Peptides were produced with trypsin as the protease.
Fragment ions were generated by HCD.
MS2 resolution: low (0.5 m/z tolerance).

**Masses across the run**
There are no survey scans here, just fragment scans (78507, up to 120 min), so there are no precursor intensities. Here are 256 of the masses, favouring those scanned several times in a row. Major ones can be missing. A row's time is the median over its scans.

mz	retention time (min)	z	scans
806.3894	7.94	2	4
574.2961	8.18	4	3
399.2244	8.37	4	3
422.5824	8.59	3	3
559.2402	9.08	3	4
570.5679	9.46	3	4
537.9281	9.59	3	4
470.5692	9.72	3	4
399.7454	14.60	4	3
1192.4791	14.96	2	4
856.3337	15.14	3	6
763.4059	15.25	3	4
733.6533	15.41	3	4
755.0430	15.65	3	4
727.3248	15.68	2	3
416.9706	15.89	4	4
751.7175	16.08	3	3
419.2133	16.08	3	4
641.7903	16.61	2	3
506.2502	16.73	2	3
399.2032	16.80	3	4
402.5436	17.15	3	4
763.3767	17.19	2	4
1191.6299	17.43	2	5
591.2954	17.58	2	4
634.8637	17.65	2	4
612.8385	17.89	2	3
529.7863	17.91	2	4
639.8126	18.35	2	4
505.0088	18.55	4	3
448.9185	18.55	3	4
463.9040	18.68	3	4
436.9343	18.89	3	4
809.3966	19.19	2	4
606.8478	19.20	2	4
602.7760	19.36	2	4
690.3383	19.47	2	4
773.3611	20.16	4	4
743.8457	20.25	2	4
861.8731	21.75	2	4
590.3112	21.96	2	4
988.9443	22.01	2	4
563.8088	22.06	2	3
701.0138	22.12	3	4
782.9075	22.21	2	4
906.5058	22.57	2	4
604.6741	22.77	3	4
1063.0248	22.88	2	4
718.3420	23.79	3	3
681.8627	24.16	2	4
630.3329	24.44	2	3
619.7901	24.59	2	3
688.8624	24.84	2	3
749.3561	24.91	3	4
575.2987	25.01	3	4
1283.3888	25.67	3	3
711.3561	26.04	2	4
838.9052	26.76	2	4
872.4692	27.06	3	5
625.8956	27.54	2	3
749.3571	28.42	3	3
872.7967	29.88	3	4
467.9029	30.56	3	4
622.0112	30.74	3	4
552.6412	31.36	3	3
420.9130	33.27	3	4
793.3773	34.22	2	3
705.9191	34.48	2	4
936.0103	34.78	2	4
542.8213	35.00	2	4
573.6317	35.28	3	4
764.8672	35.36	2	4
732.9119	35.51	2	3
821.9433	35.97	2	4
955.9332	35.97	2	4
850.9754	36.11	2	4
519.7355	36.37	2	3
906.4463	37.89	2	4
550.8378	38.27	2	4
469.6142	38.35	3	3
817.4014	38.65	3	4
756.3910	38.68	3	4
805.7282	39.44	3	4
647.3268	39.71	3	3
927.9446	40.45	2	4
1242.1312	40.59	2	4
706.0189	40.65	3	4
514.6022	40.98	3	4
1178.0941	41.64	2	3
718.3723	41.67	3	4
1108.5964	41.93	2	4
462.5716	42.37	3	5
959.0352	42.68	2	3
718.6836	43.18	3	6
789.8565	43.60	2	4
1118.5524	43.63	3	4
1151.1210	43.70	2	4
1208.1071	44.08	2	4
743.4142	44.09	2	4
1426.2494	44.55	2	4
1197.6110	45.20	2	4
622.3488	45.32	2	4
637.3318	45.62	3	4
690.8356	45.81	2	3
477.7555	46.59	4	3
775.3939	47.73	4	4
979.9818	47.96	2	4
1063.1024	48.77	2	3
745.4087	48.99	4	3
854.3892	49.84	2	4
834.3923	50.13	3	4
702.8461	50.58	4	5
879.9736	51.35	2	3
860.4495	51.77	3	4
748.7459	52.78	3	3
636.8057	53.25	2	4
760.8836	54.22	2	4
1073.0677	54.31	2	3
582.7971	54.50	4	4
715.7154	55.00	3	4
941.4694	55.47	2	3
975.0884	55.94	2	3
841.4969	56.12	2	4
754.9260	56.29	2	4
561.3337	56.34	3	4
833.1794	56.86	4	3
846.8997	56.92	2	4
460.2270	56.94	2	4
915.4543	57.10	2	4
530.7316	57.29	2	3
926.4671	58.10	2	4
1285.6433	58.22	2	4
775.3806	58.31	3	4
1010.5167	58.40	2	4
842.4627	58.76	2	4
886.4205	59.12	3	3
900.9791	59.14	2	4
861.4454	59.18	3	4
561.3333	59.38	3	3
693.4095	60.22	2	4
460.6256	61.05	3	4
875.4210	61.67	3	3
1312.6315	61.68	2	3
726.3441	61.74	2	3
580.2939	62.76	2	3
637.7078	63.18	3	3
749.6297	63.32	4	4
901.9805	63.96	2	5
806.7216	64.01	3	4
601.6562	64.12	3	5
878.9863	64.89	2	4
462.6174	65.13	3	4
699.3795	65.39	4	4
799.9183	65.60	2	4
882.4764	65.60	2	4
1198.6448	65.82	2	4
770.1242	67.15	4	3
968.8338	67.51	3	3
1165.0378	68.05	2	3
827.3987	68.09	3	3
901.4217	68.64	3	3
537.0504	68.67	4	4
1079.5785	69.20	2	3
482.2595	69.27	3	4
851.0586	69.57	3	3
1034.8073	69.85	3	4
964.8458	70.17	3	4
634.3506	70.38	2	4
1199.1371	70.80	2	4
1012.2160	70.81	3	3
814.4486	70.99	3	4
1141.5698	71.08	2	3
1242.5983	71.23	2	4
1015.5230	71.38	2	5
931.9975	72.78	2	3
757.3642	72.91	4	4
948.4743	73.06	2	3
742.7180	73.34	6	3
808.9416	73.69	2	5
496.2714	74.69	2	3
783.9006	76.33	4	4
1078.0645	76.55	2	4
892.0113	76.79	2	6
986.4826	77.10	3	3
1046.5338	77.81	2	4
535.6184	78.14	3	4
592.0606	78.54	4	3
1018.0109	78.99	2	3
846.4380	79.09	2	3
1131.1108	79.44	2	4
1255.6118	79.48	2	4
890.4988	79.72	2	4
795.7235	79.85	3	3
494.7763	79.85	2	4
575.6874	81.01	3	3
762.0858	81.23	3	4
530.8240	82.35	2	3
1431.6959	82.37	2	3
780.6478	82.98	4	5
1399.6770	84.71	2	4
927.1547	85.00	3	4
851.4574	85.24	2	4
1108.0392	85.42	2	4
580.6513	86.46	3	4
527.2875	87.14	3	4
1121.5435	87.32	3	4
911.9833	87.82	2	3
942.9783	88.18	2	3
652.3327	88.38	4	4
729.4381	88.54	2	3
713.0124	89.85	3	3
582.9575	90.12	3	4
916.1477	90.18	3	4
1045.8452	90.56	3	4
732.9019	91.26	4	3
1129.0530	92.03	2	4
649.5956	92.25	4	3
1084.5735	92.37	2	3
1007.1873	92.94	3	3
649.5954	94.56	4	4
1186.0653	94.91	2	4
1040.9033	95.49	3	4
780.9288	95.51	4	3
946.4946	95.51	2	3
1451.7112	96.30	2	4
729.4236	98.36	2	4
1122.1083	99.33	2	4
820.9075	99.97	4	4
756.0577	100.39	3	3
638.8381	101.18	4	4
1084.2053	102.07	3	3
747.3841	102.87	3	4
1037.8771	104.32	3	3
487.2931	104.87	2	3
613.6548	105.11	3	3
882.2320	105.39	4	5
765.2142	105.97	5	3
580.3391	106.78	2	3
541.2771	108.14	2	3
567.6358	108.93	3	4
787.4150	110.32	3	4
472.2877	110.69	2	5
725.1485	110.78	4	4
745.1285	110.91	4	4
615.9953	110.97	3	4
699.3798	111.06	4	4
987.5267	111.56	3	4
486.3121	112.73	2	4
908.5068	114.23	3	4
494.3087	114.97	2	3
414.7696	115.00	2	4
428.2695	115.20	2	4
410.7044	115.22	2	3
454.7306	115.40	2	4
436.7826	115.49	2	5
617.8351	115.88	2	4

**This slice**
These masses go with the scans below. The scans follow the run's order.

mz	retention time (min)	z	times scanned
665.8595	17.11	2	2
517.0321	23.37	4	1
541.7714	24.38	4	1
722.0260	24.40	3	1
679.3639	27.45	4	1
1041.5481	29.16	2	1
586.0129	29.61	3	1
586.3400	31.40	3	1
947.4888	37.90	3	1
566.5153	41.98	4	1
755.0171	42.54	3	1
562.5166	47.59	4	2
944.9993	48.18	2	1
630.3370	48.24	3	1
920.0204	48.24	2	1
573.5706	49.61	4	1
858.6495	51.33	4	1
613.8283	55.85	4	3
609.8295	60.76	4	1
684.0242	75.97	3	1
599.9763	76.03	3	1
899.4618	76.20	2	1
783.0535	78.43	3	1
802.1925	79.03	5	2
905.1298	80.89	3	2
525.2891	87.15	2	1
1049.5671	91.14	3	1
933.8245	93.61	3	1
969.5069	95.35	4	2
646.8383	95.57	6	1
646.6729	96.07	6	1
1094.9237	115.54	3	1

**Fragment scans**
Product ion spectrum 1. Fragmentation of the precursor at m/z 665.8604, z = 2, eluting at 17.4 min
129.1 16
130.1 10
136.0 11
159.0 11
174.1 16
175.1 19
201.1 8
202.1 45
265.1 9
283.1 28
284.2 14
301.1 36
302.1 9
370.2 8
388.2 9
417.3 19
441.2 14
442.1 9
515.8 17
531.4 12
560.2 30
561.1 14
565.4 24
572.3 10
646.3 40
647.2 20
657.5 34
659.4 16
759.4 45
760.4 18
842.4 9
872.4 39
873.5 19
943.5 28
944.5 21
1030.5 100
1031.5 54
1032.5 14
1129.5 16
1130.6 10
Putative peptide: NSVSALIN(deam)NNRK
P(correct): 85%
Other possibilities: NSVSALINN(deam)NRK - 10%
Localization is not certain.
Annotation for the leading candidate:
129.1 16 y1-H2O
130.1 10 n/a
136.0 11 n/a
159.0 11 n/a
174.1 16 a2
175.1 19 n/a
201.1 8 n/a
202.1 45 b2
265.1 9 n/a
283.1 28 b3-H2O
284.2 14 n/a
301.1 36 b3
302.1 9 n/a
370.2 8 b4-H2O
388.2 9 b4
417.3 19 y3
441.2 14 b5-H2O
442.1 9 n/a
515.8 17 y9++
531.4 12 y4
560.2 30 n/a
561.1 14 n/a
565.4 24 y10++
572.3 10 b6
646.3 40 y5
647.2 20 y5 isotope
657.5 34 n/a
659.4 16 n/a
759.4 45 y6
760.4 18 y6 isotope
842.4 9 n/a
872.4 39 y7
873.5 19 y7 isotope
943.5 28 y8
944.5 21 y8 isotope
1030.5 100 y9
1031.5 54 y9 isotope
1032.5 14 n/a
1129.5 16 y10
1130.6 10 y10 isotope

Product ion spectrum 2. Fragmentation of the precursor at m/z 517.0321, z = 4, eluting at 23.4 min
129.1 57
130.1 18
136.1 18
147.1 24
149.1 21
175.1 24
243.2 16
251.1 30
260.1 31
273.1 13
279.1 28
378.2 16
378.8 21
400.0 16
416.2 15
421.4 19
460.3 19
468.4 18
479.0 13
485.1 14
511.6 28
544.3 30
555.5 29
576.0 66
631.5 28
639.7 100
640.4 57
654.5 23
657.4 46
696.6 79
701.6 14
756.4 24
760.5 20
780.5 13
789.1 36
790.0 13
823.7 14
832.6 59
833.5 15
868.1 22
Putative peptide: unassigned

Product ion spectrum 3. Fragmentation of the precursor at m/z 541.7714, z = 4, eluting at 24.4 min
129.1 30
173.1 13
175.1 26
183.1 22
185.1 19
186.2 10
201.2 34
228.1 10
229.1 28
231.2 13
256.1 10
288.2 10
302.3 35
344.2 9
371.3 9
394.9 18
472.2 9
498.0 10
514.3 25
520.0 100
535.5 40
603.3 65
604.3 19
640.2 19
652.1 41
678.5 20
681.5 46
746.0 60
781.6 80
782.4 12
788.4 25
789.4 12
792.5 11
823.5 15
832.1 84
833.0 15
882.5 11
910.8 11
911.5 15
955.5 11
Putative peptide: LDDGTTAESTRNN(deam)GKPALFR
P(correct): 85%
Other possibilities: LDDGTTAESTRN(deam)NGKPALFR - 10%
Localization is not certain.
Annotation for the leading candidate:
129.1 30 n/a
173.1 13 n/a
175.1 26 y1
183.1 22 n/a
185.1 19 n/a
186.2 10 n/a
201.2 34 a2
228.1 10 n/a
229.1 28 b2
231.2 13 n/a
256.1 10 n/a
288.2 10 n/a
302.3 35 y5++ or b6++
344.2 9 b3
371.3 9 n/a
394.9 18 y7++
472.2 9 n/a
498.0 10 n/a
514.3 25 n/a
520.0 100 n/a
535.5 40 n/a
603.3 65 b6 or y5
604.3 19 n/a
640.2 19 n/a
652.1 41 n/a
678.5 20 n/a
681.5 46 y12++
746.0 60 y13++
781.6 80 y14++ or b15++
782.4 12 n/a
788.4 25 y7
789.4 12 y7 isotope
792.5 11 n/a
823.5 15 n/a
832.1 84 y15++
833.0 15 n/a
882.5 11 y16++
910.8 11 n/a
911.5 15 y17++
955.5 11 n/a

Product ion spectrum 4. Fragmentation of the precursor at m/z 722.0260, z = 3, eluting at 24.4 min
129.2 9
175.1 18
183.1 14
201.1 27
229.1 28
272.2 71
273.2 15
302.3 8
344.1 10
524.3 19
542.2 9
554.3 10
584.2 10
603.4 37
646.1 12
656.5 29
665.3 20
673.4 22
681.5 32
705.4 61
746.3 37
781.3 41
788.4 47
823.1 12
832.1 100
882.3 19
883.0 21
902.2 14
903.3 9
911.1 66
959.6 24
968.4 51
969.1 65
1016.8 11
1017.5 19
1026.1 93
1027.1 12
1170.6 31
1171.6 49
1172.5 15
The same neutral mass as scan 3, at another charge and at about the same time. The peaks in common include that scan's b3, y1, y7, y12++, y13++, y15++, y16++ and y17++.
Putative peptide: LDDGTTAESTRNN(deam)GKPALFR
P(correct): 75%
Other possibilities: LDDGTTAESTRN(deam)NGKPALFR - 10%
Localization is not certain.
Annotation for the leading candidate:
129.2 9 n/a
175.1 18 y1
183.1 14 n/a
201.1 27 a2
229.1 28 b2
272.2 71 n/a
273.2 15 n/a
302.3 8 y5++ or b6++
344.1 10 b3
524.3 19 n/a
542.2 9 n/a
554.3 10 n/a
584.2 10 n/a
603.4 37 y5
646.1 12 y18+++
656.5 29 n/a
665.3 20 n/a
673.4 22 n/a
681.5 32 y12++
705.4 61 n/a
746.3 37 y13++
781.3 41 b15++ or y14++
788.4 47 y7
823.1 12 y15-H2O++
832.1 100 y15++
882.3 19 y16++
883.0 21 n/a
902.2 14 n/a
903.3 9 n/a
911.1 66 y17++
959.6 24 y18-H2O++
968.4 51 y18++
969.1 65 n/a
1016.8 11 n/a
1017.5 19 y9
1026.1 93 y19++
1027.1 12 n/a
1170.6 31 n/a
1171.6 49 n/a
1172.5 15 n/a

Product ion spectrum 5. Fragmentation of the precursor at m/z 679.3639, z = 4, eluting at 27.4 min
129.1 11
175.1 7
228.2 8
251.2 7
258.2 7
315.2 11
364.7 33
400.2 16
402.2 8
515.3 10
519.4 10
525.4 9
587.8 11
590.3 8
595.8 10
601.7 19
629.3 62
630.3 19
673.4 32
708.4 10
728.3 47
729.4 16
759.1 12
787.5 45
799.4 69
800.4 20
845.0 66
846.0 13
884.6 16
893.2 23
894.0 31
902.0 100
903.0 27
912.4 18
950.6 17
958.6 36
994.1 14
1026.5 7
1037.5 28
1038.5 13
Putative peptide: RNMINVALNN(deam)GTLQHPVKGVHTGSR
P(correct): 95%
Other possibilities: none found
Annotation:
129.1 11 a1
175.1 7 y1
228.2 8 n/a
251.2 7 n/a
258.2 7 b4++
315.2 11 b5++
364.7 33 b6++
400.2 16 b7++
402.2 8 b3
515.3 10 b4
519.4 10 y10++ or y15-H2O+++
525.4 9 y15+++
587.8 11 y11++
590.3 8 n/a
595.8 10 n/a
601.7 19 y17+++
629.3 62 b5
630.3 19 b5 isotope
673.4 32 n/a
708.4 10 y13++
728.3 47 b6
729.4 16 b6 isotope
759.1 12 y14++
787.5 45 y15++
799.4 69 b7
800.4 20 b7 isotope
845.0 66 y16++
846.0 13 n/a
884.6 16 n/a
893.2 23 n/a
894.0 31 n/a
902.0 100 y17++
903.0 27 n/a
912.4 18 b8
950.6 17 n/a
958.6 36 y18++
994.1 14 y19++
1026.5 7 b9
1037.5 28 y10
1038.5 13 y10 isotope

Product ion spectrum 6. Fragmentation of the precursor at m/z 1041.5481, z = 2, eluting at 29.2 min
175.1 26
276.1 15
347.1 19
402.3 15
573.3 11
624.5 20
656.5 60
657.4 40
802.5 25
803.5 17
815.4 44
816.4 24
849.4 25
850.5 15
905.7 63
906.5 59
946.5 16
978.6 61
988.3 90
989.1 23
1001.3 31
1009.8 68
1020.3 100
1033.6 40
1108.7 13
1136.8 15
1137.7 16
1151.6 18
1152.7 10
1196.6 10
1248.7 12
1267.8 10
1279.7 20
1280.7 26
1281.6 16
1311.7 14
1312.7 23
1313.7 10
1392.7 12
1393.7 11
Putative peptide: M(ox)QAASGQLQQSHLLK(carb)QVR
P(correct): 30%
Other possibilities: none found
Annotation:
175.1 26 y1
276.1 15 b2
347.1 19 b3
402.3 15 y3
573.3 11 y4
624.5 20 n/a
656.5 60 n/a
657.4 40 n/a
802.5 25 n/a
803.5 17 n/a
815.4 44 n/a
816.4 24 n/a
849.4 25 n/a
850.5 15 n/a
905.7 63 n/a
906.5 59 n/a
946.5 16 n/a
978.6 61 n/a
988.3 90 n/a
989.1 23 n/a
1001.3 31 n/a
1009.8 68 n/a
1020.3 100 n/a
1033.6 40 n/a
1108.7 13 n/a
1136.8 15 n/a
1137.7 16 n/a
1151.6 18 y9
1152.7 10 y9 isotope
1196.6 10 n/a
1248.7 12 n/a
1267.8 10 n/a
1279.7 20 y10
1280.7 26 n/a
1281.6 16 n/a
1311.7 14 n/a
1312.7 23 n/a
1313.7 10 n/a
1392.7 12 y11
1393.7 11 y11 isotope

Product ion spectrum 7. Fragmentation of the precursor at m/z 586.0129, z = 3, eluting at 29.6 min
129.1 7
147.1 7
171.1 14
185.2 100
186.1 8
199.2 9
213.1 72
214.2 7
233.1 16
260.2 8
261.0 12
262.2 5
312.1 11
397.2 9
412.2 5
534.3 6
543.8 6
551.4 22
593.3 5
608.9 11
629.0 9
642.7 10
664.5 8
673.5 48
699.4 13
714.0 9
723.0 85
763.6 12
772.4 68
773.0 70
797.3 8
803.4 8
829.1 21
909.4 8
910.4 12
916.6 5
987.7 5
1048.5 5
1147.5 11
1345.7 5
Putative peptide: VLVVEDNALLRHHLK
P(correct): 99%
Other possibilities: none found
Annotation:
129.1 7 y1-H2O
147.1 7 y1
171.1 14 n/a
185.2 100 a2
186.1 8 n/a
199.2 9 y3++
213.1 72 b2
214.2 7 n/a
233.1 16 n/a
260.2 8 y2
261.0 12 n/a
262.2 5 n/a
312.1 11 b3
397.2 9 y3
412.2 5 n/a
534.3 6 y4
543.8 6 n/a
551.4 22 y9++
593.3 5 n/a
608.9 11 y10++
629.0 9 n/a
642.7 10 n/a
664.5 8 y11-H2O++
673.5 48 y11++
699.4 13 n/a
714.0 9 y12-H2O++
723.0 85 y12++
763.6 12 y13-H2O++
772.4 68 y13++
773.0 70 n/a
797.3 8 n/a
803.4 8 y6
829.1 21 y14++
909.4 8 n/a
910.4 12 n/a
916.6 5 y7
987.7 5 y8
1048.5 5 b10-H2O
1147.5 11 n/a
1345.7 5 y11

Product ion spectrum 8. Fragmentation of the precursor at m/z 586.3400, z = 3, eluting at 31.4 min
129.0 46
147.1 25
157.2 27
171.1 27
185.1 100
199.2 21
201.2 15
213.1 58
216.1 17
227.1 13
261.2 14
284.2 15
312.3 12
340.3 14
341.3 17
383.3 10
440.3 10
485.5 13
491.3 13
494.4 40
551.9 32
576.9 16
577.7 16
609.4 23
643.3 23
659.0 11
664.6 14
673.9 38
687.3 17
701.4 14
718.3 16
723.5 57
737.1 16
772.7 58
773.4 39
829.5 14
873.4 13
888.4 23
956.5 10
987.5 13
Relative to scan 7, the neutral mass is about 0.98 Da heavier. Shared peaks include scan 7's y3++, y8, y9++, y10++, y11++, y12++, y13++ and y14++.
Putative peptide: VLVVEDN(deam)ALLRHHLK
P(correct): 98%
Other possibilities: none found
Annotation:
129.0 46 y1-H2O
147.1 25 y1
157.2 27 n/a
171.1 27 n/a
185.1 100 a2
199.2 21 y3++
201.2 15 n/a
213.1 58 b2
216.1 17 n/a
227.1 13 n/a
261.2 14 n/a
284.2 15 a3
312.3 12 b3
340.3 14 n/a
341.3 17 n/a
383.3 10 a4
440.3 10 n/a
485.5 13 n/a
491.3 13 n/a
494.4 40 y8++
551.9 32 y9++
576.9 16 n/a
577.7 16 n/a
609.4 23 y10++
643.3 23 n/a
659.0 11 n/a
664.6 14 n/a
673.9 38 y11++
687.3 17 n/a
701.4 14 n/a
718.3 16 n/a
723.5 57 y12++
737.1 16 n/a
772.7 58 y13++
773.4 39 n/a
829.5 14 y14++
873.4 13 n/a
888.4 23 n/a
956.5 10 n/a
987.5 13 y8

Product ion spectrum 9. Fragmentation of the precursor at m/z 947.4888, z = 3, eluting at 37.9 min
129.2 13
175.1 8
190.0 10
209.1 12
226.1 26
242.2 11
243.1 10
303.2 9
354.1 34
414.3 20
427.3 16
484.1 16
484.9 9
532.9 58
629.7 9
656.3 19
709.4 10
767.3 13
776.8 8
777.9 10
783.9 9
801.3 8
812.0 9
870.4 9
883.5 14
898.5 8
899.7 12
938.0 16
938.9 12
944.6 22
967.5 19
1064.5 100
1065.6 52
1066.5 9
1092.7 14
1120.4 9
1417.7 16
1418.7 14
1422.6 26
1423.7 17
Putative peptide: M(ox)LK(carb)PQPPQQTSQPQQPPPTQQAVAR
P(correct): 30%
Other possibilities: none found
Annotation:
129.2 13 n/a
175.1 8 y1
190.0 10 n/a
209.1 12 n/a
226.1 26 n/a
242.2 11 n/a
243.1 10 n/a
303.2 9 n/a
354.1 34 n/a
414.3 20 b3-H2O
427.3 16 n/a
484.1 16 n/a
484.9 9 n/a
532.9 58 y10++
629.7 9 n/a
656.3 19 n/a
709.4 10 y13++
767.3 13 n/a
776.8 8 n/a
777.9 10 n/a
783.9 9 n/a
801.3 8 n/a
812.0 9 n/a
870.4 9 y8
883.5 14 n/a
898.5 8 y24+++
899.7 12 n/a
938.0 16 b16++
938.9 12 n/a
944.6 22 n/a
967.5 19 y9
1064.5 100 y10
1065.6 52 y10 isotope
1066.5 9 n/a
1092.7 14 y20++
1120.4 9 n/a
1417.7 16 y13
1418.7 14 y13 isotope
1422.6 26 n/a
1423.7 17 n/a

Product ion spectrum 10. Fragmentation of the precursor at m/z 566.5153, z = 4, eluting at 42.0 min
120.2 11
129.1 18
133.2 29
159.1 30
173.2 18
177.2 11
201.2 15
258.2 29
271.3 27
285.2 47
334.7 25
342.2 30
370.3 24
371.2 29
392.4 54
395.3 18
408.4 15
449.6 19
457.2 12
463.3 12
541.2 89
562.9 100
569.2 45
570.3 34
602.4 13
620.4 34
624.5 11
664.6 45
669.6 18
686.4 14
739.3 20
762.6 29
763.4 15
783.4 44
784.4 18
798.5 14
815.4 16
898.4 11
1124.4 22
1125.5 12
Putative peptide: unknown

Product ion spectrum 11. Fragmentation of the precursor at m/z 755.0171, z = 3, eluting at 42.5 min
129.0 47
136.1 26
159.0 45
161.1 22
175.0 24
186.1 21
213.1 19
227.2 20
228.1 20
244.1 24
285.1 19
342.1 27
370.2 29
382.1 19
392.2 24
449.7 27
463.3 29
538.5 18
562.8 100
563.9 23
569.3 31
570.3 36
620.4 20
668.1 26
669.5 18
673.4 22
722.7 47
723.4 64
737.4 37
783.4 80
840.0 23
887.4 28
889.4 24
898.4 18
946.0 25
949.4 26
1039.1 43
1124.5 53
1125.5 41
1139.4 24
Putative peptide: HM(ox)FHVAWVDPEDPYK(fo)GYK
P(correct): 70%
Other possibilities: HM(ox)FHVAWVDPEDPYKGYK(fo) - 10%
Localization is not certain.
Annotation for the leading candidate:
129.0 47 y1-H2O
136.1 26 immonium Y
159.0 45 immonium W
161.1 22 n/a
175.0 24 n/a
186.1 21 n/a
213.1 19 n/a
227.2 20 n/a
228.1 20 n/a
244.1 24 n/a
285.1 19 b2 or b4++
342.1 27 n/a
370.2 29 b6++
382.1 19 n/a
392.2 24 y6++
449.7 27 y7++
463.3 29 b7++
538.5 18 n/a
562.8 100 y9++
563.9 23 n/a
569.3 31 b4
570.3 36 b9++
620.4 20 y10++
668.1 26 b5
669.5 18 n/a
673.4 22 n/a
722.7 47 n/a
723.4 64 n/a
737.4 37 n/a
783.4 80 y6
840.0 23 n/a
887.4 28 n/a
889.4 24 n/a
898.4 18 y7
946.0 25 n/a
949.4 26 b15++
1039.1 43 n/a
1124.5 53 y9
1125.5 41 y9 isotope
1139.4 24 b9

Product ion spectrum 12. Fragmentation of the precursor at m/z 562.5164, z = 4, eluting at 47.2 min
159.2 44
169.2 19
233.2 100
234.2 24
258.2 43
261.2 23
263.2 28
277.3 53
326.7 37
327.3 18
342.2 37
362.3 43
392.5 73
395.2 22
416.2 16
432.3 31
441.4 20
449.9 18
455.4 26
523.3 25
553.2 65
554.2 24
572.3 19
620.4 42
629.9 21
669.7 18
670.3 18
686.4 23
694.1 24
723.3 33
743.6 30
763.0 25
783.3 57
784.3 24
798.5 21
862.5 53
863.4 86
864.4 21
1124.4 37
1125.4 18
Putative peptide: no reliable match

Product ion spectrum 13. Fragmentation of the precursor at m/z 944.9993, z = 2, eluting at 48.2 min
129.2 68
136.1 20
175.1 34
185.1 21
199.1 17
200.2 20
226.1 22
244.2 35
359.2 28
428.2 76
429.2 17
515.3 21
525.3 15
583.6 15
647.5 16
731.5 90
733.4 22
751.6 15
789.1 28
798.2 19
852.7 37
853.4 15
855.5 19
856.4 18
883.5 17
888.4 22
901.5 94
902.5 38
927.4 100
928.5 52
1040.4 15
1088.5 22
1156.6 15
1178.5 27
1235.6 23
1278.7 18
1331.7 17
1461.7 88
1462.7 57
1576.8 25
Putative peptide: IAKDPEFQNIMKDIAR
P(correct): 99%
Other possibilities: none found
Annotation:
129.2 68 n/a
136.1 20 n/a
175.1 34 y1
185.1 21 b2
199.1 17 n/a
200.2 20 n/a
226.1 22 n/a
244.2 35 n/a
359.2 28 y3
428.2 76 b4
429.2 17 b4 isotope
515.3 21 n/a
525.3 15 b5
583.6 15 n/a
647.5 16 n/a
731.5 90 y12++
733.4 22 y6
751.6 15 n/a
789.1 28 y13++
798.2 19 n/a
852.7 37 y14++
853.4 15 n/a
855.5 19 n/a
856.4 18 n/a
883.5 17 n/a
888.4 22 y15++
901.5 94 a8
902.5 38 n/a
927.4 100 n/a
928.5 52 n/a
1040.4 15 n/a
1088.5 22 y9
1156.6 15 b10
1178.5 27 n/a
1235.6 23 y10
1278.7 18 n/a
1331.7 17 n/a
1461.7 88 y12
1462.7 57 y12 isotope
1576.8 25 y13

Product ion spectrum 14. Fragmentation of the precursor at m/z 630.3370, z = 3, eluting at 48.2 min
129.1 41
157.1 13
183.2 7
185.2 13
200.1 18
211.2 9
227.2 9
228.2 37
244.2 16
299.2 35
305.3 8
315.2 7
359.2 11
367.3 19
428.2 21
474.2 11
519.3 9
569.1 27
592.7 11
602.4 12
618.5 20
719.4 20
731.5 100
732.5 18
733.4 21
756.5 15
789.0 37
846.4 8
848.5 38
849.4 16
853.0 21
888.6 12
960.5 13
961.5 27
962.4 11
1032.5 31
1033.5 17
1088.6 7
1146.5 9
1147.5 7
The same neutral mass as scan 13, in a different charge state and at about the same time. Recurring here: scan 13's b4, y3, y6, y9, y12++, y13++, y14++ and y15++.
Putative peptide: IAKDPEFQNIMKDIAR
P(correct): 99%
Other possibilities: none found
Annotation:
129.1 41 n/a
157.1 13 n/a
183.2 7 n/a
185.2 13 b2
200.1 18 n/a
211.2 9 n/a
227.2 9 n/a
228.2 37 y2-H2O
244.2 16 n/a
299.2 35 n/a
305.3 8 n/a
315.2 7 n/a
359.2 11 y3
367.3 19 y6++
428.2 21 b4
474.2 11 y4
519.3 9 n/a
569.1 27 y14+++
592.7 11 y15+++
602.4 12 y5
618.5 20 y10++
719.4 20 n/a
731.5 100 y12++
732.5 18 n/a
733.4 21 y6
756.5 15 n/a
789.0 37 y13++
846.4 8 y7
848.5 38 n/a
849.4 16 n/a
853.0 21 y14++
888.6 12 y15++
960.5 13 y8
961.5 27 n/a
962.4 11 n/a
1032.5 31 n/a
1033.5 17 n/a
1088.6 7 y9
1146.5 9 n/a
1147.5 7 n/a

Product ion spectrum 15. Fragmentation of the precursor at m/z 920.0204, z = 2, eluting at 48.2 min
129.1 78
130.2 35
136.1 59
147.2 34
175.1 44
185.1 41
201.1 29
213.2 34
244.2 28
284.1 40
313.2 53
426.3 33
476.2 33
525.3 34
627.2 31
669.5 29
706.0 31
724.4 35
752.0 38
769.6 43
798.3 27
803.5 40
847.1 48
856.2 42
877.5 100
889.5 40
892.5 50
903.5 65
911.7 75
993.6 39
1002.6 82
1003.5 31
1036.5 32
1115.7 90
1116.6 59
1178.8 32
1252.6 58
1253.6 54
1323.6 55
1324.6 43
Putative peptide: TTVTLAHLLAAREDLSK
P(correct): 98%
Other possibilities: none found
Annotation:
129.1 78 y1-H2O
130.2 35 n/a
136.1 59 n/a
147.2 34 y1
175.1 44 a2
185.1 41 b2-H2O
201.1 29 n/a
213.2 34 n/a
244.2 28 n/a
284.1 40 b3-H2O
313.2 53 n/a
426.3 33 n/a
476.2 33 n/a
525.3 34 n/a
627.2 31 y11++
669.5 29 n/a
706.0 31 n/a
724.4 35 b7
752.0 38 n/a
769.6 43 y14++
798.3 27 n/a
803.5 40 n/a
847.1 48 b16++
856.2 42 n/a
877.5 100 n/a
889.5 40 y8
892.5 50 n/a
903.5 65 n/a
911.7 75 n/a
993.6 39 n/a
1002.6 82 y9
1003.5 31 y9 isotope
1036.5 32 n/a
1115.7 90 y10
1116.6 59 y10 isotope
1178.8 32 n/a
1252.6 58 y11
1253.6 54 y11 isotope
1323.6 55 y12
1324.6 43 y12 isotope

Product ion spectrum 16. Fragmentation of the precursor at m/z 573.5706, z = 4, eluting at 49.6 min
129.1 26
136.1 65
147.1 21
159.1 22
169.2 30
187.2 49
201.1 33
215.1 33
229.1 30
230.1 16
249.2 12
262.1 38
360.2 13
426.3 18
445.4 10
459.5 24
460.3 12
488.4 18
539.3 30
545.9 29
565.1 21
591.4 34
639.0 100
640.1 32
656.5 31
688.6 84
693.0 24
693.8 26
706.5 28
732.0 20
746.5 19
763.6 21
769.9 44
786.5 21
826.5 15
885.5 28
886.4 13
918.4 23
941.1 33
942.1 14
Putative peptide: LTPVTQLYVSVDASTRDGLKK
P(correct): 99%
Other possibilities: none found
Annotation:
129.1 26 y1-H2O
136.1 65 immonium Y
147.1 21 y1
159.1 22 n/a
169.2 30 n/a
187.2 49 a2
201.1 33 n/a
215.1 33 b2
229.1 30 n/a
230.1 16 n/a
249.2 12 n/a
262.1 38 n/a
360.2 13 n/a
426.3 18 y12+++
445.4 10 y4
459.5 24 y13+++
460.3 12 n/a
488.4 18 y9++
539.3 30 n/a
545.9 29 y10++
565.1 21 n/a
591.4 34 n/a
639.0 100 y12++
640.1 32 n/a
656.5 31 n/a
688.6 84 y13++
693.0 24 n/a
693.8 26 n/a
706.5 28 n/a
732.0 20 n/a
746.5 19 n/a
763.6 21 n/a
769.9 44 y14++
786.5 21 n/a
826.5 15 y15++
885.5 28 n/a
886.4 13 n/a
918.4 23 n/a
941.1 33 y17++
942.1 14 n/a

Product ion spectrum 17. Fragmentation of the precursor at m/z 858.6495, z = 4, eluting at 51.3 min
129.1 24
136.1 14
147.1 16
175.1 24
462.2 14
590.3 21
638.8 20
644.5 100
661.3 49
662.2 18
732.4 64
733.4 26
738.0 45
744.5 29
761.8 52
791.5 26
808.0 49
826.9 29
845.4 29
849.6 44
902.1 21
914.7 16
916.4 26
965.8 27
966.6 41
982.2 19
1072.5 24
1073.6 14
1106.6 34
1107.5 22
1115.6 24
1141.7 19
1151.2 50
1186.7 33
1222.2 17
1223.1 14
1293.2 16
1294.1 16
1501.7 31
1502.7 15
Putative peptide: MEAERLAQM(ox)QQLSHQDDDSAAAAALAAQTGER via the M+2 peak
P(correct): 60%
Other possibilities: M(ox)EAERLAQMQQLSHQDDDSAAAAALAAQTGER via the M+2 peak - 25%
Localization is not certain.
Annotation for the leading candidate:
129.1 24 n/a
136.1 14 n/a
147.1 16 n/a
175.1 24 y1
462.2 14 y4
590.3 21 y5
638.8 20 n/a
644.5 100 y14++
661.3 49 y6
662.2 18 y6 isotope
732.4 64 y7
733.4 26 y7 isotope
738.0 45 n/a
744.5 29 n/a
761.8 52 n/a
791.5 26 b21+++
808.0 49 y17-H2O++
826.9 29 n/a
845.4 29 y8
849.6 44 n/a
902.1 21 n/a
914.7 16 n/a
916.4 26 y9
965.8 27 n/a
966.6 41 n/a
982.2 19 n/a
1072.5 24 n/a
1073.6 14 n/a
1106.6 34 b19-H2O++
1107.5 22 n/a
1115.6 24 b19++
1141.7 19 n/a
1151.2 50 b20++
1186.7 33 b21++
1222.2 17 b22++
1223.1 14 n/a
1293.2 16 b24++
1294.1 16 n/a
1501.7 31 n/a
1502.7 15 n/a

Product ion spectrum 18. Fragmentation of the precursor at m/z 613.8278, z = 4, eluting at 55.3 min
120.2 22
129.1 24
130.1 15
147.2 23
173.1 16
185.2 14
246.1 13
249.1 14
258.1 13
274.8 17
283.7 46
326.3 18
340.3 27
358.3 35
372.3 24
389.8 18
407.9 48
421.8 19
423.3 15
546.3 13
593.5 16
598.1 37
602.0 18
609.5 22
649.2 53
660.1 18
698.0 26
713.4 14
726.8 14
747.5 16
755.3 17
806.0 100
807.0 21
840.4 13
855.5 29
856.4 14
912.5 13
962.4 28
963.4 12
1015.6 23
Putative peptide: RKPTM(ox)LVTDLTLRFDPEFEK
P(correct): 90%
Other possibilities: none found
Annotation:
120.2 22 immonium F
129.1 24 a1 or y1-H2O
130.1 15 n/a
147.2 23 y1
173.1 16 n/a
185.2 14 n/a
246.1 13 n/a
249.1 14 n/a
258.1 13 y2-H2O
274.8 17 n/a
283.7 46 n/a
326.3 18 n/a
340.3 27 n/a
358.3 35 n/a
372.3 24 b6++
389.8 18 n/a
407.9 48 n/a
421.8 19 b7++
423.3 15 y3
546.3 13 n/a
593.5 16 n/a
598.1 37 n/a
602.0 18 n/a
609.5 22 prec-H2O++++
649.2 53 y5
660.1 18 n/a
698.0 26 y11++
713.4 14 n/a
726.8 14 n/a
747.5 16 n/a
755.3 17 y12++
806.0 100 y13++
807.0 21 n/a
840.4 13 n/a
855.5 29 y14++
856.4 14 n/a
912.5 13 n/a
962.4 28 n/a
963.4 12 n/a
1015.6 23 b17++

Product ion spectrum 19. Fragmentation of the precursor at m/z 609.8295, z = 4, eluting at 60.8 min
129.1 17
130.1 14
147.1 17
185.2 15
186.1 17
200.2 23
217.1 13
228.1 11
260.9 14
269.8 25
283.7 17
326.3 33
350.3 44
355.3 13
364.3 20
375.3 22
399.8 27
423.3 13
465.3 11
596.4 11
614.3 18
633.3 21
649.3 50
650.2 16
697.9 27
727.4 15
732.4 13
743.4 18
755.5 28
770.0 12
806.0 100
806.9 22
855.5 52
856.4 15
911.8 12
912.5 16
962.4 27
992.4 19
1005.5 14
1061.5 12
Against scan 18, the neutral mass is about 15.99 Da lighter. Shared peaks include that scan's y1, y3, y5, y11++, y12++, y13++ and y14++.
Putative peptide: RKPTMLVTDLTLRFDPEFEK
P(correct): 90%
Other possibilities: none found
Annotation:
129.1 17 a1 or y1-H2O
130.1 14 n/a
147.1 17 y1
185.2 15 n/a
186.1 17 n/a
200.2 23 n/a
217.1 13 n/a
228.1 11 n/a
260.9 14 n/a
269.8 25 n/a
283.7 17 n/a
326.3 33 n/a
350.3 44 n/a
355.3 13 n/a
364.3 20 b6++ or b3-H2O
375.3 22 n/a
399.8 27 n/a
423.3 13 y3
465.3 11 b4-H2O
596.4 11 n/a
614.3 18 b5
633.3 21 n/a
649.3 50 y5
650.2 16 y5 isotope
697.9 27 y11++
727.4 15 b6
732.4 13 n/a
743.4 18 n/a
755.5 28 y12++
770.0 12 n/a
806.0 100 y13++
806.9 22 n/a
855.5 52 y14++
856.4 15 n/a
911.8 12 n/a
912.5 16 n/a
962.4 27 n/a
992.4 19 n/a
1005.5 14 n/a
1061.5 12 n/a

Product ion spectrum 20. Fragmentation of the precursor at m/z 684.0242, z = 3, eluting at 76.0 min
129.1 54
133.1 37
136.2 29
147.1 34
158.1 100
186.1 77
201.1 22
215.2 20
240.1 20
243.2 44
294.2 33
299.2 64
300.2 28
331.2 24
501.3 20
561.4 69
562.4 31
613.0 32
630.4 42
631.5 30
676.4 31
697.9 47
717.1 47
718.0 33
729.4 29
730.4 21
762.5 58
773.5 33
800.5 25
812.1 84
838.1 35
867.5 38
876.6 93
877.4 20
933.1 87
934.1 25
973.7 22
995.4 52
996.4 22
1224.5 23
Putative peptide: NALEVEGLTKGFDN(deam)GPLFK
P(correct): 98%
Other possibilities: none found
Annotation:
129.1 54 y1-H2O
133.1 37 n/a
136.2 29 n/a
147.1 34 y1
158.1 100 a2
186.1 77 b2
201.1 22 n/a
215.2 20 n/a
240.1 20 n/a
243.2 44 n/a
294.2 33 y2
299.2 64 b3
300.2 28 n/a
331.2 24 n/a
501.3 20 n/a
561.4 69 y5
562.4 31 n/a
613.0 32 y11++
630.4 42 b12++
631.5 30 n/a
676.4 31 y6
697.9 47 y13++
717.1 47 n/a
718.0 33 n/a
729.4 29 n/a
730.4 21 n/a
762.5 58 y14++
773.5 33 n/a
800.5 25 n/a
812.1 84 y15++
838.1 35 n/a
867.5 38 n/a
876.6 93 y16++
877.4 20 n/a
933.1 87 y17++
934.1 25 n/a
973.7 22 n/a
995.4 52 y9
996.4 22 y9 isotope
1224.5 23 y11

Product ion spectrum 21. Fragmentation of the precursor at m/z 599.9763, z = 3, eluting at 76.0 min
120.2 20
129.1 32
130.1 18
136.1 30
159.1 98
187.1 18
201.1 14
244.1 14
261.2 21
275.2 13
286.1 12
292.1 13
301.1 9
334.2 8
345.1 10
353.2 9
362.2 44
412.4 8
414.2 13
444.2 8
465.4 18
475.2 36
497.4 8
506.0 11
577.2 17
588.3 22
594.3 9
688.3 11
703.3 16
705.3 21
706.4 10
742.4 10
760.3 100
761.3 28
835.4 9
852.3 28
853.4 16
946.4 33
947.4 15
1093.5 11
Putative peptide: GKDLYQFWGDIITNK
P(correct): 99%
Other possibilities: none found
Annotation:
120.2 20 n/a
129.1 32 y1-H2O
130.1 18 n/a
136.1 30 immonium Y
159.1 98 immonium W
187.1 18 n/a
201.1 14 n/a
244.1 14 y2-NH3
261.2 21 y2
275.2 13 n/a
286.1 12 n/a
292.1 13 n/a
301.1 9 b3
334.2 8 n/a
345.1 10 y3-NH3
353.2 9 b6++
362.2 44 y3
412.4 8 n/a
414.2 13 b4
444.2 8 n/a
465.4 18 n/a
475.2 36 y4
497.4 8 n/a
506.0 11 n/a
577.2 17 b5
588.3 22 y5
594.3 9 prec-H2O+++
688.3 11 b6-NH3
703.3 16 y6
705.3 21 b6
706.4 10 b6 isotope
742.4 10 y7-H2O
760.3 100 y7
761.3 28 y7 isotope
835.4 9 b7-NH3
852.3 28 b7
853.4 16 b7 isotope
946.4 33 y8
947.4 15 y8 isotope
1093.5 11 y9

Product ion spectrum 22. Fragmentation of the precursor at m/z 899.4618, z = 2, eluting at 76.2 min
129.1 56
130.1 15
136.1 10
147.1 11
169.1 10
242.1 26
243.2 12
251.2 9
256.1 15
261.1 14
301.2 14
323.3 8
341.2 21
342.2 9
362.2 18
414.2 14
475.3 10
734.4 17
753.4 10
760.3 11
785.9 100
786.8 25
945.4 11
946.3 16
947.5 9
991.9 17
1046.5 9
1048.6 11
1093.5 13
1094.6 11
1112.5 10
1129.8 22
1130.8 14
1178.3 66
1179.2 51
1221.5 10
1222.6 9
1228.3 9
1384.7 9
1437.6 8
The same neutral mass as scan 21, at another charge and at about the same time. Recurring here: that scan's b3, b4, y2, y3, y4, y7, y8 and y9.
Putative peptide: GKDLYQFWGDIITNK
P(correct): 99%
Other possibilities: none found
Annotation:
129.1 56 y1-H2O
130.1 15 n/a
136.1 10 immonium Y
147.1 11 y1
169.1 10 b2-NH3
242.1 26 n/a
243.2 12 n/a
251.2 9 n/a
256.1 15 n/a
261.1 14 y2
301.2 14 b3
323.3 8 n/a
341.2 21 n/a
342.2 9 n/a
362.2 18 y3
414.2 14 b4
475.3 10 y4
734.4 17 n/a
753.4 10 n/a
760.3 11 y7
785.9 100 n/a
786.8 25 n/a
945.4 11 n/a
946.3 16 y8
947.5 9 y8 isotope
991.9 17 n/a
1046.5 9 n/a
1048.6 11 n/a
1093.5 13 y9
1094.6 11 y9 isotope
1112.5 10 n/a
1129.8 22 n/a
1130.8 14 n/a
1178.3 66 n/a
1179.2 51 n/a
1221.5 10 y10
1222.6 9 n/a
1228.3 9 n/a
1384.7 9 y11
1437.6 8 n/a

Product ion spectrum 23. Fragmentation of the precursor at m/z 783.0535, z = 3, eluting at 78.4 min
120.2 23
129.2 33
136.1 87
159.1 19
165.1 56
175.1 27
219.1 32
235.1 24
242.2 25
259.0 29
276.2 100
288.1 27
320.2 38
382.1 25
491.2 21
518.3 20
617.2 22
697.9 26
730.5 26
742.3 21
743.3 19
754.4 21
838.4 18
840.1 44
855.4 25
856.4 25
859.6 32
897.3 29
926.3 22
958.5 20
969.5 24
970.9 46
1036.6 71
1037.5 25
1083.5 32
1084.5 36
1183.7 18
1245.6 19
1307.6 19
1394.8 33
Putative peptide: FQMFDGNISGEYVELVTNRK
P(correct): 99%
Other possibilities: none found
Annotation:
120.2 23 n/a
129.2 33 y1-H2O
136.1 87 immonium Y
159.1 19 n/a
165.1 56 n/a
175.1 27 n/a
219.1 32 n/a
235.1 24 n/a
242.2 25 n/a
259.0 29 b2-NH3
276.2 100 b2
288.1 27 n/a
320.2 38 n/a
382.1 25 n/a
491.2 21 n/a
518.3 20 y4
617.2 22 n/a
697.9 26 y12++
730.5 26 y6
742.3 21 n/a
743.3 19 n/a
754.4 21 y13++
838.4 18 n/a
840.1 44 y15++
855.4 25 n/a
856.4 25 n/a
859.6 32 y7
897.3 29 y16++
926.3 22 n/a
958.5 20 y8
969.5 24 n/a
970.9 46 y17++
1036.6 71 y18++
1037.5 25 n/a
1083.5 32 n/a
1084.5 36 n/a
1183.7 18 n/a
1245.6 19 n/a
1307.6 19 y11
1394.8 33 y12

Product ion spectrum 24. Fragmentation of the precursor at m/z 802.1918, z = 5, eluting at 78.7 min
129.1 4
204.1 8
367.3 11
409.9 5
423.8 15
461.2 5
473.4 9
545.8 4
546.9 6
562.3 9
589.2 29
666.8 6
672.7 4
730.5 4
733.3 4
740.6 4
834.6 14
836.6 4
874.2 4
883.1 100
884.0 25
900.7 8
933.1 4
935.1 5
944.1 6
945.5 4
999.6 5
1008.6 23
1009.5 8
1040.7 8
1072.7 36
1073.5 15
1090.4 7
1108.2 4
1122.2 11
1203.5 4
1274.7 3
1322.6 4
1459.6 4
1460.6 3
Putative peptide: M(ox)RHYEIVFMVHPDQSEQVPGMIERYTAAITGAEGK
P(correct): 98%
Other possibilities: none found
Annotation:
129.1 4 y1-H2O
204.1 8 y2
367.3 11 b5++
409.9 5 n/a
423.8 15 b6++
461.2 5 y5
473.4 9 b7++
545.8 4 n/a
546.9 6 b8++
562.3 9 y6
589.2 29 y17+++
666.8 6 n/a
672.7 4 n/a
730.5 4 b11++
733.3 4 b5
740.6 4 y14++
834.6 14 y16++
836.6 4 b13++
874.2 4 y17-H2O++
883.1 100 y17++
884.0 25 n/a
900.7 8 b14++
933.1 4 n/a
935.1 5 n/a
944.1 6 b15++
945.5 4 b7
999.6 5 n/a
1008.6 23 b16++
1009.5 8 n/a
1040.7 8 n/a
1072.7 36 b17++
1073.5 15 n/a
1090.4 7 n/a
1108.2 4 n/a
1122.2 11 b18++
1203.5 4 n/a
1274.7 3 y24++
1322.6 4 b10
1459.6 4 b11
1460.6 3 b11 isotope

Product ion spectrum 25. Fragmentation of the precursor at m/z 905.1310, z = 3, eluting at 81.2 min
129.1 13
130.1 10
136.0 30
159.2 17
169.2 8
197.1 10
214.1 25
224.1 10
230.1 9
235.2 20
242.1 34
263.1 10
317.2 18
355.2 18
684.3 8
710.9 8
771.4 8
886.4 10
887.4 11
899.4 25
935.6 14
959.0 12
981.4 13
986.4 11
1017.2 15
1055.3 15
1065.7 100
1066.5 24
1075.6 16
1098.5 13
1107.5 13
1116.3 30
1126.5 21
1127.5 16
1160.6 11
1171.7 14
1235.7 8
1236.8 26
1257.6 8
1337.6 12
Putative peptide: QLIQTPYGSAWMYVYQRPVDGLK
P(correct): 90%
Other possibilities: none found
Annotation:
129.1 13 y1-H2O
130.1 10 n/a
136.0 30 immonium Y
159.2 17 immonium W
169.2 8 b3-H2O++
197.1 10 n/a
214.1 25 a2
224.1 10 b2-H2O
230.1 9 n/a
235.2 20 n/a
242.1 34 b2
263.1 10 n/a
317.2 18 y3
355.2 18 b3
684.3 8 n/a
710.9 8 y18+++
771.4 8 n/a
886.4 10 n/a
887.4 11 n/a
899.4 25 prec-H2O+++
935.6 14 y16++
959.0 12 n/a
981.4 13 n/a
986.4 11 n/a
1017.2 15 y17++
1055.3 15 n/a
1065.7 100 y18++
1066.5 24 n/a
1075.6 16 y9
1098.5 13 n/a
1107.5 13 n/a
1116.3 30 y19++
1126.5 21 n/a
1127.5 16 n/a
1160.6 11 n/a
1171.7 14 n/a
1235.7 8 n/a
1236.8 26 y21++
1257.6 8 n/a
1337.6 12 y11

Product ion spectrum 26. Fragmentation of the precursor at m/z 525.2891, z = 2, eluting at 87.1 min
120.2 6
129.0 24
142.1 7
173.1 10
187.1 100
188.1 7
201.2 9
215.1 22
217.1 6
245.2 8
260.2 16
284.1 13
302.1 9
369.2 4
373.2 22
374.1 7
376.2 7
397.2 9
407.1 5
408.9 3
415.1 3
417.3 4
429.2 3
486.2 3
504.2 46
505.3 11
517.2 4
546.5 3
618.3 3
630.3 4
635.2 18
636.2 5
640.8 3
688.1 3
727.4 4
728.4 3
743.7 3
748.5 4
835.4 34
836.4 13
Putative peptide: DVSIMPFKI
P(correct): 99%
Other possibilities: none found
Annotation:
120.2 6 n/a
129.0 24 n/a
142.1 7 n/a
173.1 10 n/a
187.1 100 a2
188.1 7 n/a
201.2 9 n/a
215.1 22 b2
217.1 6 n/a
245.2 8 n/a
260.2 16 y2
284.1 13 b3-H2O
302.1 9 b3
369.2 4 n/a
373.2 22 n/a
374.1 7 n/a
376.2 7 n/a
397.2 9 b4-H2O
407.1 5 y3
408.9 3 n/a
415.1 3 b4
417.3 4 n/a
429.2 3 n/a
486.2 3 y4-H2O
504.2 46 y4
505.3 11 y4 isotope
517.2 4 n/a
546.5 3 n/a
618.3 3 y5-NH3
630.3 4 n/a
635.2 18 y5
636.2 5 y5 isotope
640.8 3 n/a
688.1 3 n/a
727.4 4 n/a
728.4 3 n/a
743.7 3 n/a
748.5 4 y6
835.4 34 y7
836.4 13 y7 isotope

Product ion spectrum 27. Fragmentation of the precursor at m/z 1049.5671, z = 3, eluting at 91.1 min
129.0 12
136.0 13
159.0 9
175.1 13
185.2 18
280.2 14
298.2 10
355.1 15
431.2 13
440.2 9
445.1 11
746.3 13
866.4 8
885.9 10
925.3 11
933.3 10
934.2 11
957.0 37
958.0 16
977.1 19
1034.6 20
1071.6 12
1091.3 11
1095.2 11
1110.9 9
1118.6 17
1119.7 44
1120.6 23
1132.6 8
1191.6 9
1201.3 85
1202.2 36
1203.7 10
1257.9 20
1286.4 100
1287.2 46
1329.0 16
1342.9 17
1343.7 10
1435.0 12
Putative peptide: YDPSIGIYGLDFYVVLGRPGFSIADKKR
P(correct): 90%
Other possibilities: none found
Annotation:
129.0 12 n/a
136.0 13 immonium Y
159.0 9 n/a
175.1 13 y1
185.2 18 n/a
280.2 14 n/a
298.2 10 n/a
355.1 15 n/a
431.2 13 y3
440.2 9 n/a
445.1 11 b4-H2O
746.3 13 b7
866.4 8 n/a
885.9 10 n/a
925.3 11 n/a
933.3 10 n/a
934.2 11 n/a
957.0 37 y26+++
958.0 16 n/a
977.1 19 y17++
1034.6 20 y18++
1071.6 12 n/a
1091.3 11 y19++
1095.2 11 n/a
1110.9 9 n/a
1118.6 17 y10
1119.7 44 y20++
1120.6 23 n/a
1132.6 8 n/a
1191.6 9 n/a
1201.3 85 y21++
1202.2 36 n/a
1203.7 10 n/a
1257.9 20 y22++
1286.4 100 y23++
1287.2 46 n/a
1329.0 16 n/a
1342.9 17 y24++
1343.7 10 n/a
1435.0 12 y26++

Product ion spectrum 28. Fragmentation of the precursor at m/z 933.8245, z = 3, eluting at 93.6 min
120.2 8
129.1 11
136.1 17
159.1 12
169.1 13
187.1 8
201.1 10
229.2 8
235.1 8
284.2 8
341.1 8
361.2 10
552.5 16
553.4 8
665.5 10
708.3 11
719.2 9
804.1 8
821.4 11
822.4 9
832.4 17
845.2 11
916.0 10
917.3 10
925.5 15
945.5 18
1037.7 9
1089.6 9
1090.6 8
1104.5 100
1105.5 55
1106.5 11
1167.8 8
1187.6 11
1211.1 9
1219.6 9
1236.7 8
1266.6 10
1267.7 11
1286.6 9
Putative peptide: AAEKGVYIIGSSGFDSIPADLGVLYTR
P(correct): 90%
Other possibilities: none found
Annotation:
120.2 8 immonium F
129.1 11 n/a
136.1 17 immonium Y
159.1 12 n/a
169.1 13 n/a
187.1 8 n/a
201.1 10 n/a
229.2 8 b5++
235.1 8 n/a
284.2 8 n/a
341.1 8 n/a
361.2 10 n/a
552.5 16 n/a
553.4 8 n/a
665.5 10 n/a
708.3 11 y6
719.2 9 b7
804.1 8 n/a
821.4 11 y7
822.4 9 n/a
832.4 17 b8
845.2 11 n/a
916.0 10 n/a
917.3 10 n/a
925.5 15 n/a
945.5 18 b9
1037.7 9 b21-H2O++
1089.6 9 b11
1090.6 8 n/a
1104.5 100 y10
1105.5 55 y10 isotope
1106.5 11 n/a
1167.8 8 n/a
1187.6 11 n/a
1211.1 9 n/a
1219.6 9 n/a
1236.7 8 n/a
1266.6 10 n/a
1267.7 11 n/a
1286.6 9 y12-H2O

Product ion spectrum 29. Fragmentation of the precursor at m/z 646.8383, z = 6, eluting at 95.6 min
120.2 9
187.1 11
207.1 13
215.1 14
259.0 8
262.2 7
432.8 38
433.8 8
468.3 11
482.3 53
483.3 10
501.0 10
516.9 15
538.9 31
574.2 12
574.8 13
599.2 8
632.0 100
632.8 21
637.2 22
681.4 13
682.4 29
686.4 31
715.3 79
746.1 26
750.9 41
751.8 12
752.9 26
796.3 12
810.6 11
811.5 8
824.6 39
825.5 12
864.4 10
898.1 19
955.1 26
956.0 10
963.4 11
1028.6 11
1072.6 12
Putative peptide: SGLRHAIEVLADVEEISFNFFHSEDVVRHPVVAR via the M+1 peak
P(correct): 50%
Other possibilities: SGLRHAIEVLADVEEISFN(deam)FFHSEDVVRHPVVAR - 35%
The 1 Da shift has two readings: isotope or deamidation.
Annotation for the leading candidate:
120.2 9 immonium F
187.1 11 n/a
207.1 13 n/a
215.1 14 n/a
259.0 8 n/a
262.2 7 y5-H2O++
432.8 38 b8++
433.8 8 n/a
468.3 11 n/a
482.3 53 b9++
483.3 10 n/a
501.0 10 n/a
516.9 15 y9++
538.9 31 b10++
574.2 12 b11++ or y10++
574.8 13 n/a
599.2 8 n/a
632.0 100 b12++
632.8 21 n/a
637.2 22 n/a
681.4 13 b13++
682.4 29 y12++
686.4 31 y17+++
715.3 79 y18+++
746.1 26 b14++
750.9 41 y13++
751.8 12 n/a
752.9 26 y19+++
796.3 12 n/a
810.6 11 b15++
811.5 8 n/a
824.6 39 y14++
825.5 12 n/a
864.4 10 b8
898.1 19 y15++
955.1 26 y16++
956.0 10 n/a
963.4 11 b9
1028.6 11 y17++
1072.6 12 n/a

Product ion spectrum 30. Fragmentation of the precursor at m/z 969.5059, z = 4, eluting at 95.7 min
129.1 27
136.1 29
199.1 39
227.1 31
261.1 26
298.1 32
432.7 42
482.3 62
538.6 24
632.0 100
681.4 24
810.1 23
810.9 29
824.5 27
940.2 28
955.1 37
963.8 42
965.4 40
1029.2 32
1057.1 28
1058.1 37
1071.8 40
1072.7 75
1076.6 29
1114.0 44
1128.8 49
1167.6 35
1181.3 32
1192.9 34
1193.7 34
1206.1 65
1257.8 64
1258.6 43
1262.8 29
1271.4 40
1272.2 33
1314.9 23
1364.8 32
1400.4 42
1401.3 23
Putative peptide: SGLRHAIEVLADVEEISFNFFHSEDVVRHPVVAR
P(correct): 90%
Other possibilities: none found
Annotation:
129.1 27 n/a
136.1 29 n/a
199.1 39 n/a
227.1 31 n/a
261.1 26 n/a
298.1 32 n/a
432.7 42 b8++
482.3 62 b9++
538.6 24 b10++
632.0 100 b12++
681.4 24 b13++
810.1 23 n/a
810.9 29 b15++
824.5 27 y14++
940.2 28 n/a
955.1 37 y16++
963.8 42 n/a
965.4 40 n/a
1029.2 32 n/a
1057.1 28 n/a
1058.1 37 n/a
1071.8 40 y18++
1072.7 75 n/a
1076.6 29 b10
1114.0 44 n/a
1128.8 49 y19++
1167.6 35 n/a
1181.3 32 n/a
1192.9 34 y20++
1193.7 34 n/a
1206.1 65 n/a
1257.8 64 y21++
1258.6 43 n/a
1262.8 29 b12
1271.4 40 n/a
1272.2 33 n/a
1314.9 23 n/a
1364.8 32 y23++ or b24++
1400.4 42 y24++
1401.3 23 n/a

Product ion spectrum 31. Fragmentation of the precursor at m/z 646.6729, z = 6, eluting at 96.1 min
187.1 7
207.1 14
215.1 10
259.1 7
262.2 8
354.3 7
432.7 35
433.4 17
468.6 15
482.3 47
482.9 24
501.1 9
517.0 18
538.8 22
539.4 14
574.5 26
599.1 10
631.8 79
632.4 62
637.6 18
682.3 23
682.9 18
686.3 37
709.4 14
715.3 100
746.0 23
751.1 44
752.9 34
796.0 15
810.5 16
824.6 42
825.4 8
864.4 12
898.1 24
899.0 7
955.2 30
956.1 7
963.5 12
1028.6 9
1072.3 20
Same neutral mass as scan 30, at another charge and at about the same time. The peaks in common include that scan's b8++, b9++, b10++, b12++, b15++, y14++, y16++ and y18++.
Putative peptide: SGLRHAIEVLADVEEISFNFFHSEDVVRHPVVAR
P(correct): 90%
Other possibilities: none found
Annotation:
187.1 7 n/a
207.1 14 n/a
215.1 10 n/a
259.1 7 n/a
262.2 8 n/a
354.3 7 n/a
432.7 35 b8++
433.4 17 n/a
468.6 15 n/a
482.3 47 b9++
482.9 24 n/a
501.1 9 n/a
517.0 18 y9++
538.8 22 b10++
539.4 14 n/a
574.5 26 b11++ or y10++
599.1 10 n/a
631.8 79 b12++
632.4 62 n/a
637.6 18 n/a
682.3 23 n/a
682.9 18 n/a
686.3 37 y17+++
709.4 14 n/a
715.3 100 y18+++
746.0 23 b14++
751.1 44 y13++
752.9 34 y19+++
796.0 15 y20+++
810.5 16 b15++
824.6 42 y14++
825.4 8 n/a
864.4 12 b8
898.1 24 y15++
899.0 7 n/a
955.2 30 y16++
956.1 7 n/a
963.5 12 b9
1028.6 9 y17++
1072.3 20 y18++

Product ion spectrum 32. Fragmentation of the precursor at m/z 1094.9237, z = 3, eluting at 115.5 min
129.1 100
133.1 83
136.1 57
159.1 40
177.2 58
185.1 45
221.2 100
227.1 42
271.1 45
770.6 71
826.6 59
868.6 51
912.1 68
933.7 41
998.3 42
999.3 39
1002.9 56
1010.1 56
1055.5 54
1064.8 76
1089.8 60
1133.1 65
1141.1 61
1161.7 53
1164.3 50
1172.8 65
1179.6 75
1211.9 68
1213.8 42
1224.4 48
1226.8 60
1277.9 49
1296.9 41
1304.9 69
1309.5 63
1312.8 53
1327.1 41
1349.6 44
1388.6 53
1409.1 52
Putative peptide: no peptide assigned

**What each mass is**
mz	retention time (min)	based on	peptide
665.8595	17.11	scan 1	NSVSALIN(deam)NNRK (site uncertain)
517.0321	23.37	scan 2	not assigned
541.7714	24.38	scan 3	LDDGTTAESTRNN(deam)GKPALFR (site uncertain)
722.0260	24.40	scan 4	LDDGTTAESTRNN(deam)GKPALFR (site uncertain)
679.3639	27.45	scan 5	RNMINVALNN(deam)GTLQHPVKGVHTGSR
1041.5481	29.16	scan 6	M(ox)QAASGQLQQSHLLK(carb)QVR (only a guess)
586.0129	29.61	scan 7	VLVVEDNALLRHHLK
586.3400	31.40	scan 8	VLVVEDN(deam)ALLRHHLK
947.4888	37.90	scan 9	M(ox)LK(carb)PQPPQQTSQPQQPPPTQQAVAR (only a guess)
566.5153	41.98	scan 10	not assigned
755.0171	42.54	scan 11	HM(ox)FHVAWVDPEDPYK(fo)GYK (uncertain)
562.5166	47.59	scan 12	not assigned
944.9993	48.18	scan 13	IAKDPEFQNIMKDIAR
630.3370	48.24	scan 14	IAKDPEFQNIMKDIAR
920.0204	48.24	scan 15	TTVTLAHLLAAREDLSK
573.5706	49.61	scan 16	LTPVTQLYVSVDASTRDGLKK
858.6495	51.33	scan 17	MEAERLAQM(ox)QQLSHQDDDSAAAAALAAQTGER via the M+2 peak (site uncertain)
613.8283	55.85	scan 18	RKPTM(ox)LVTDLTLRFDPEFEK
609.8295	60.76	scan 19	RKPTMLVTDLTLRFDPEFEK
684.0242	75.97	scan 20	NALEVEGLTKGFDN(deam)GPLFK
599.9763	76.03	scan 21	GKDLYQFWGDIITNK
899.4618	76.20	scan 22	GKDLYQFWGDIITNK
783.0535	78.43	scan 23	FQMFDGNISGEYVELVTNRK
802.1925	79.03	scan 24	M(ox)RHYEIVFMVHPDQSEQVPGMIERYTAAITGAEGK
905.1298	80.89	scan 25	QLIQTPYGSAWMYVYQRPVDGLK
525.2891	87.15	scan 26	DVSIMPFKI
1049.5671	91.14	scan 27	YDPSIGIYGLDFYVVLGRPGFSIADKKR
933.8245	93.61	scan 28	AAEKGVYIIGSSGFDSIPADLGVLYTR
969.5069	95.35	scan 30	SGLRHAIEVLADVEEISFNFFHSEDVVRHPVVAR
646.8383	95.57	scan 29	SGLRHAIEVLADVEEISFNFFHSEDVVRHPVVAR via the M+1 peak (only a guess)
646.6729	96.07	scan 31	SGLRHAIEVLADVEEISFNFFHSEDVVRHPVVAR
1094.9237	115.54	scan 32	not assigned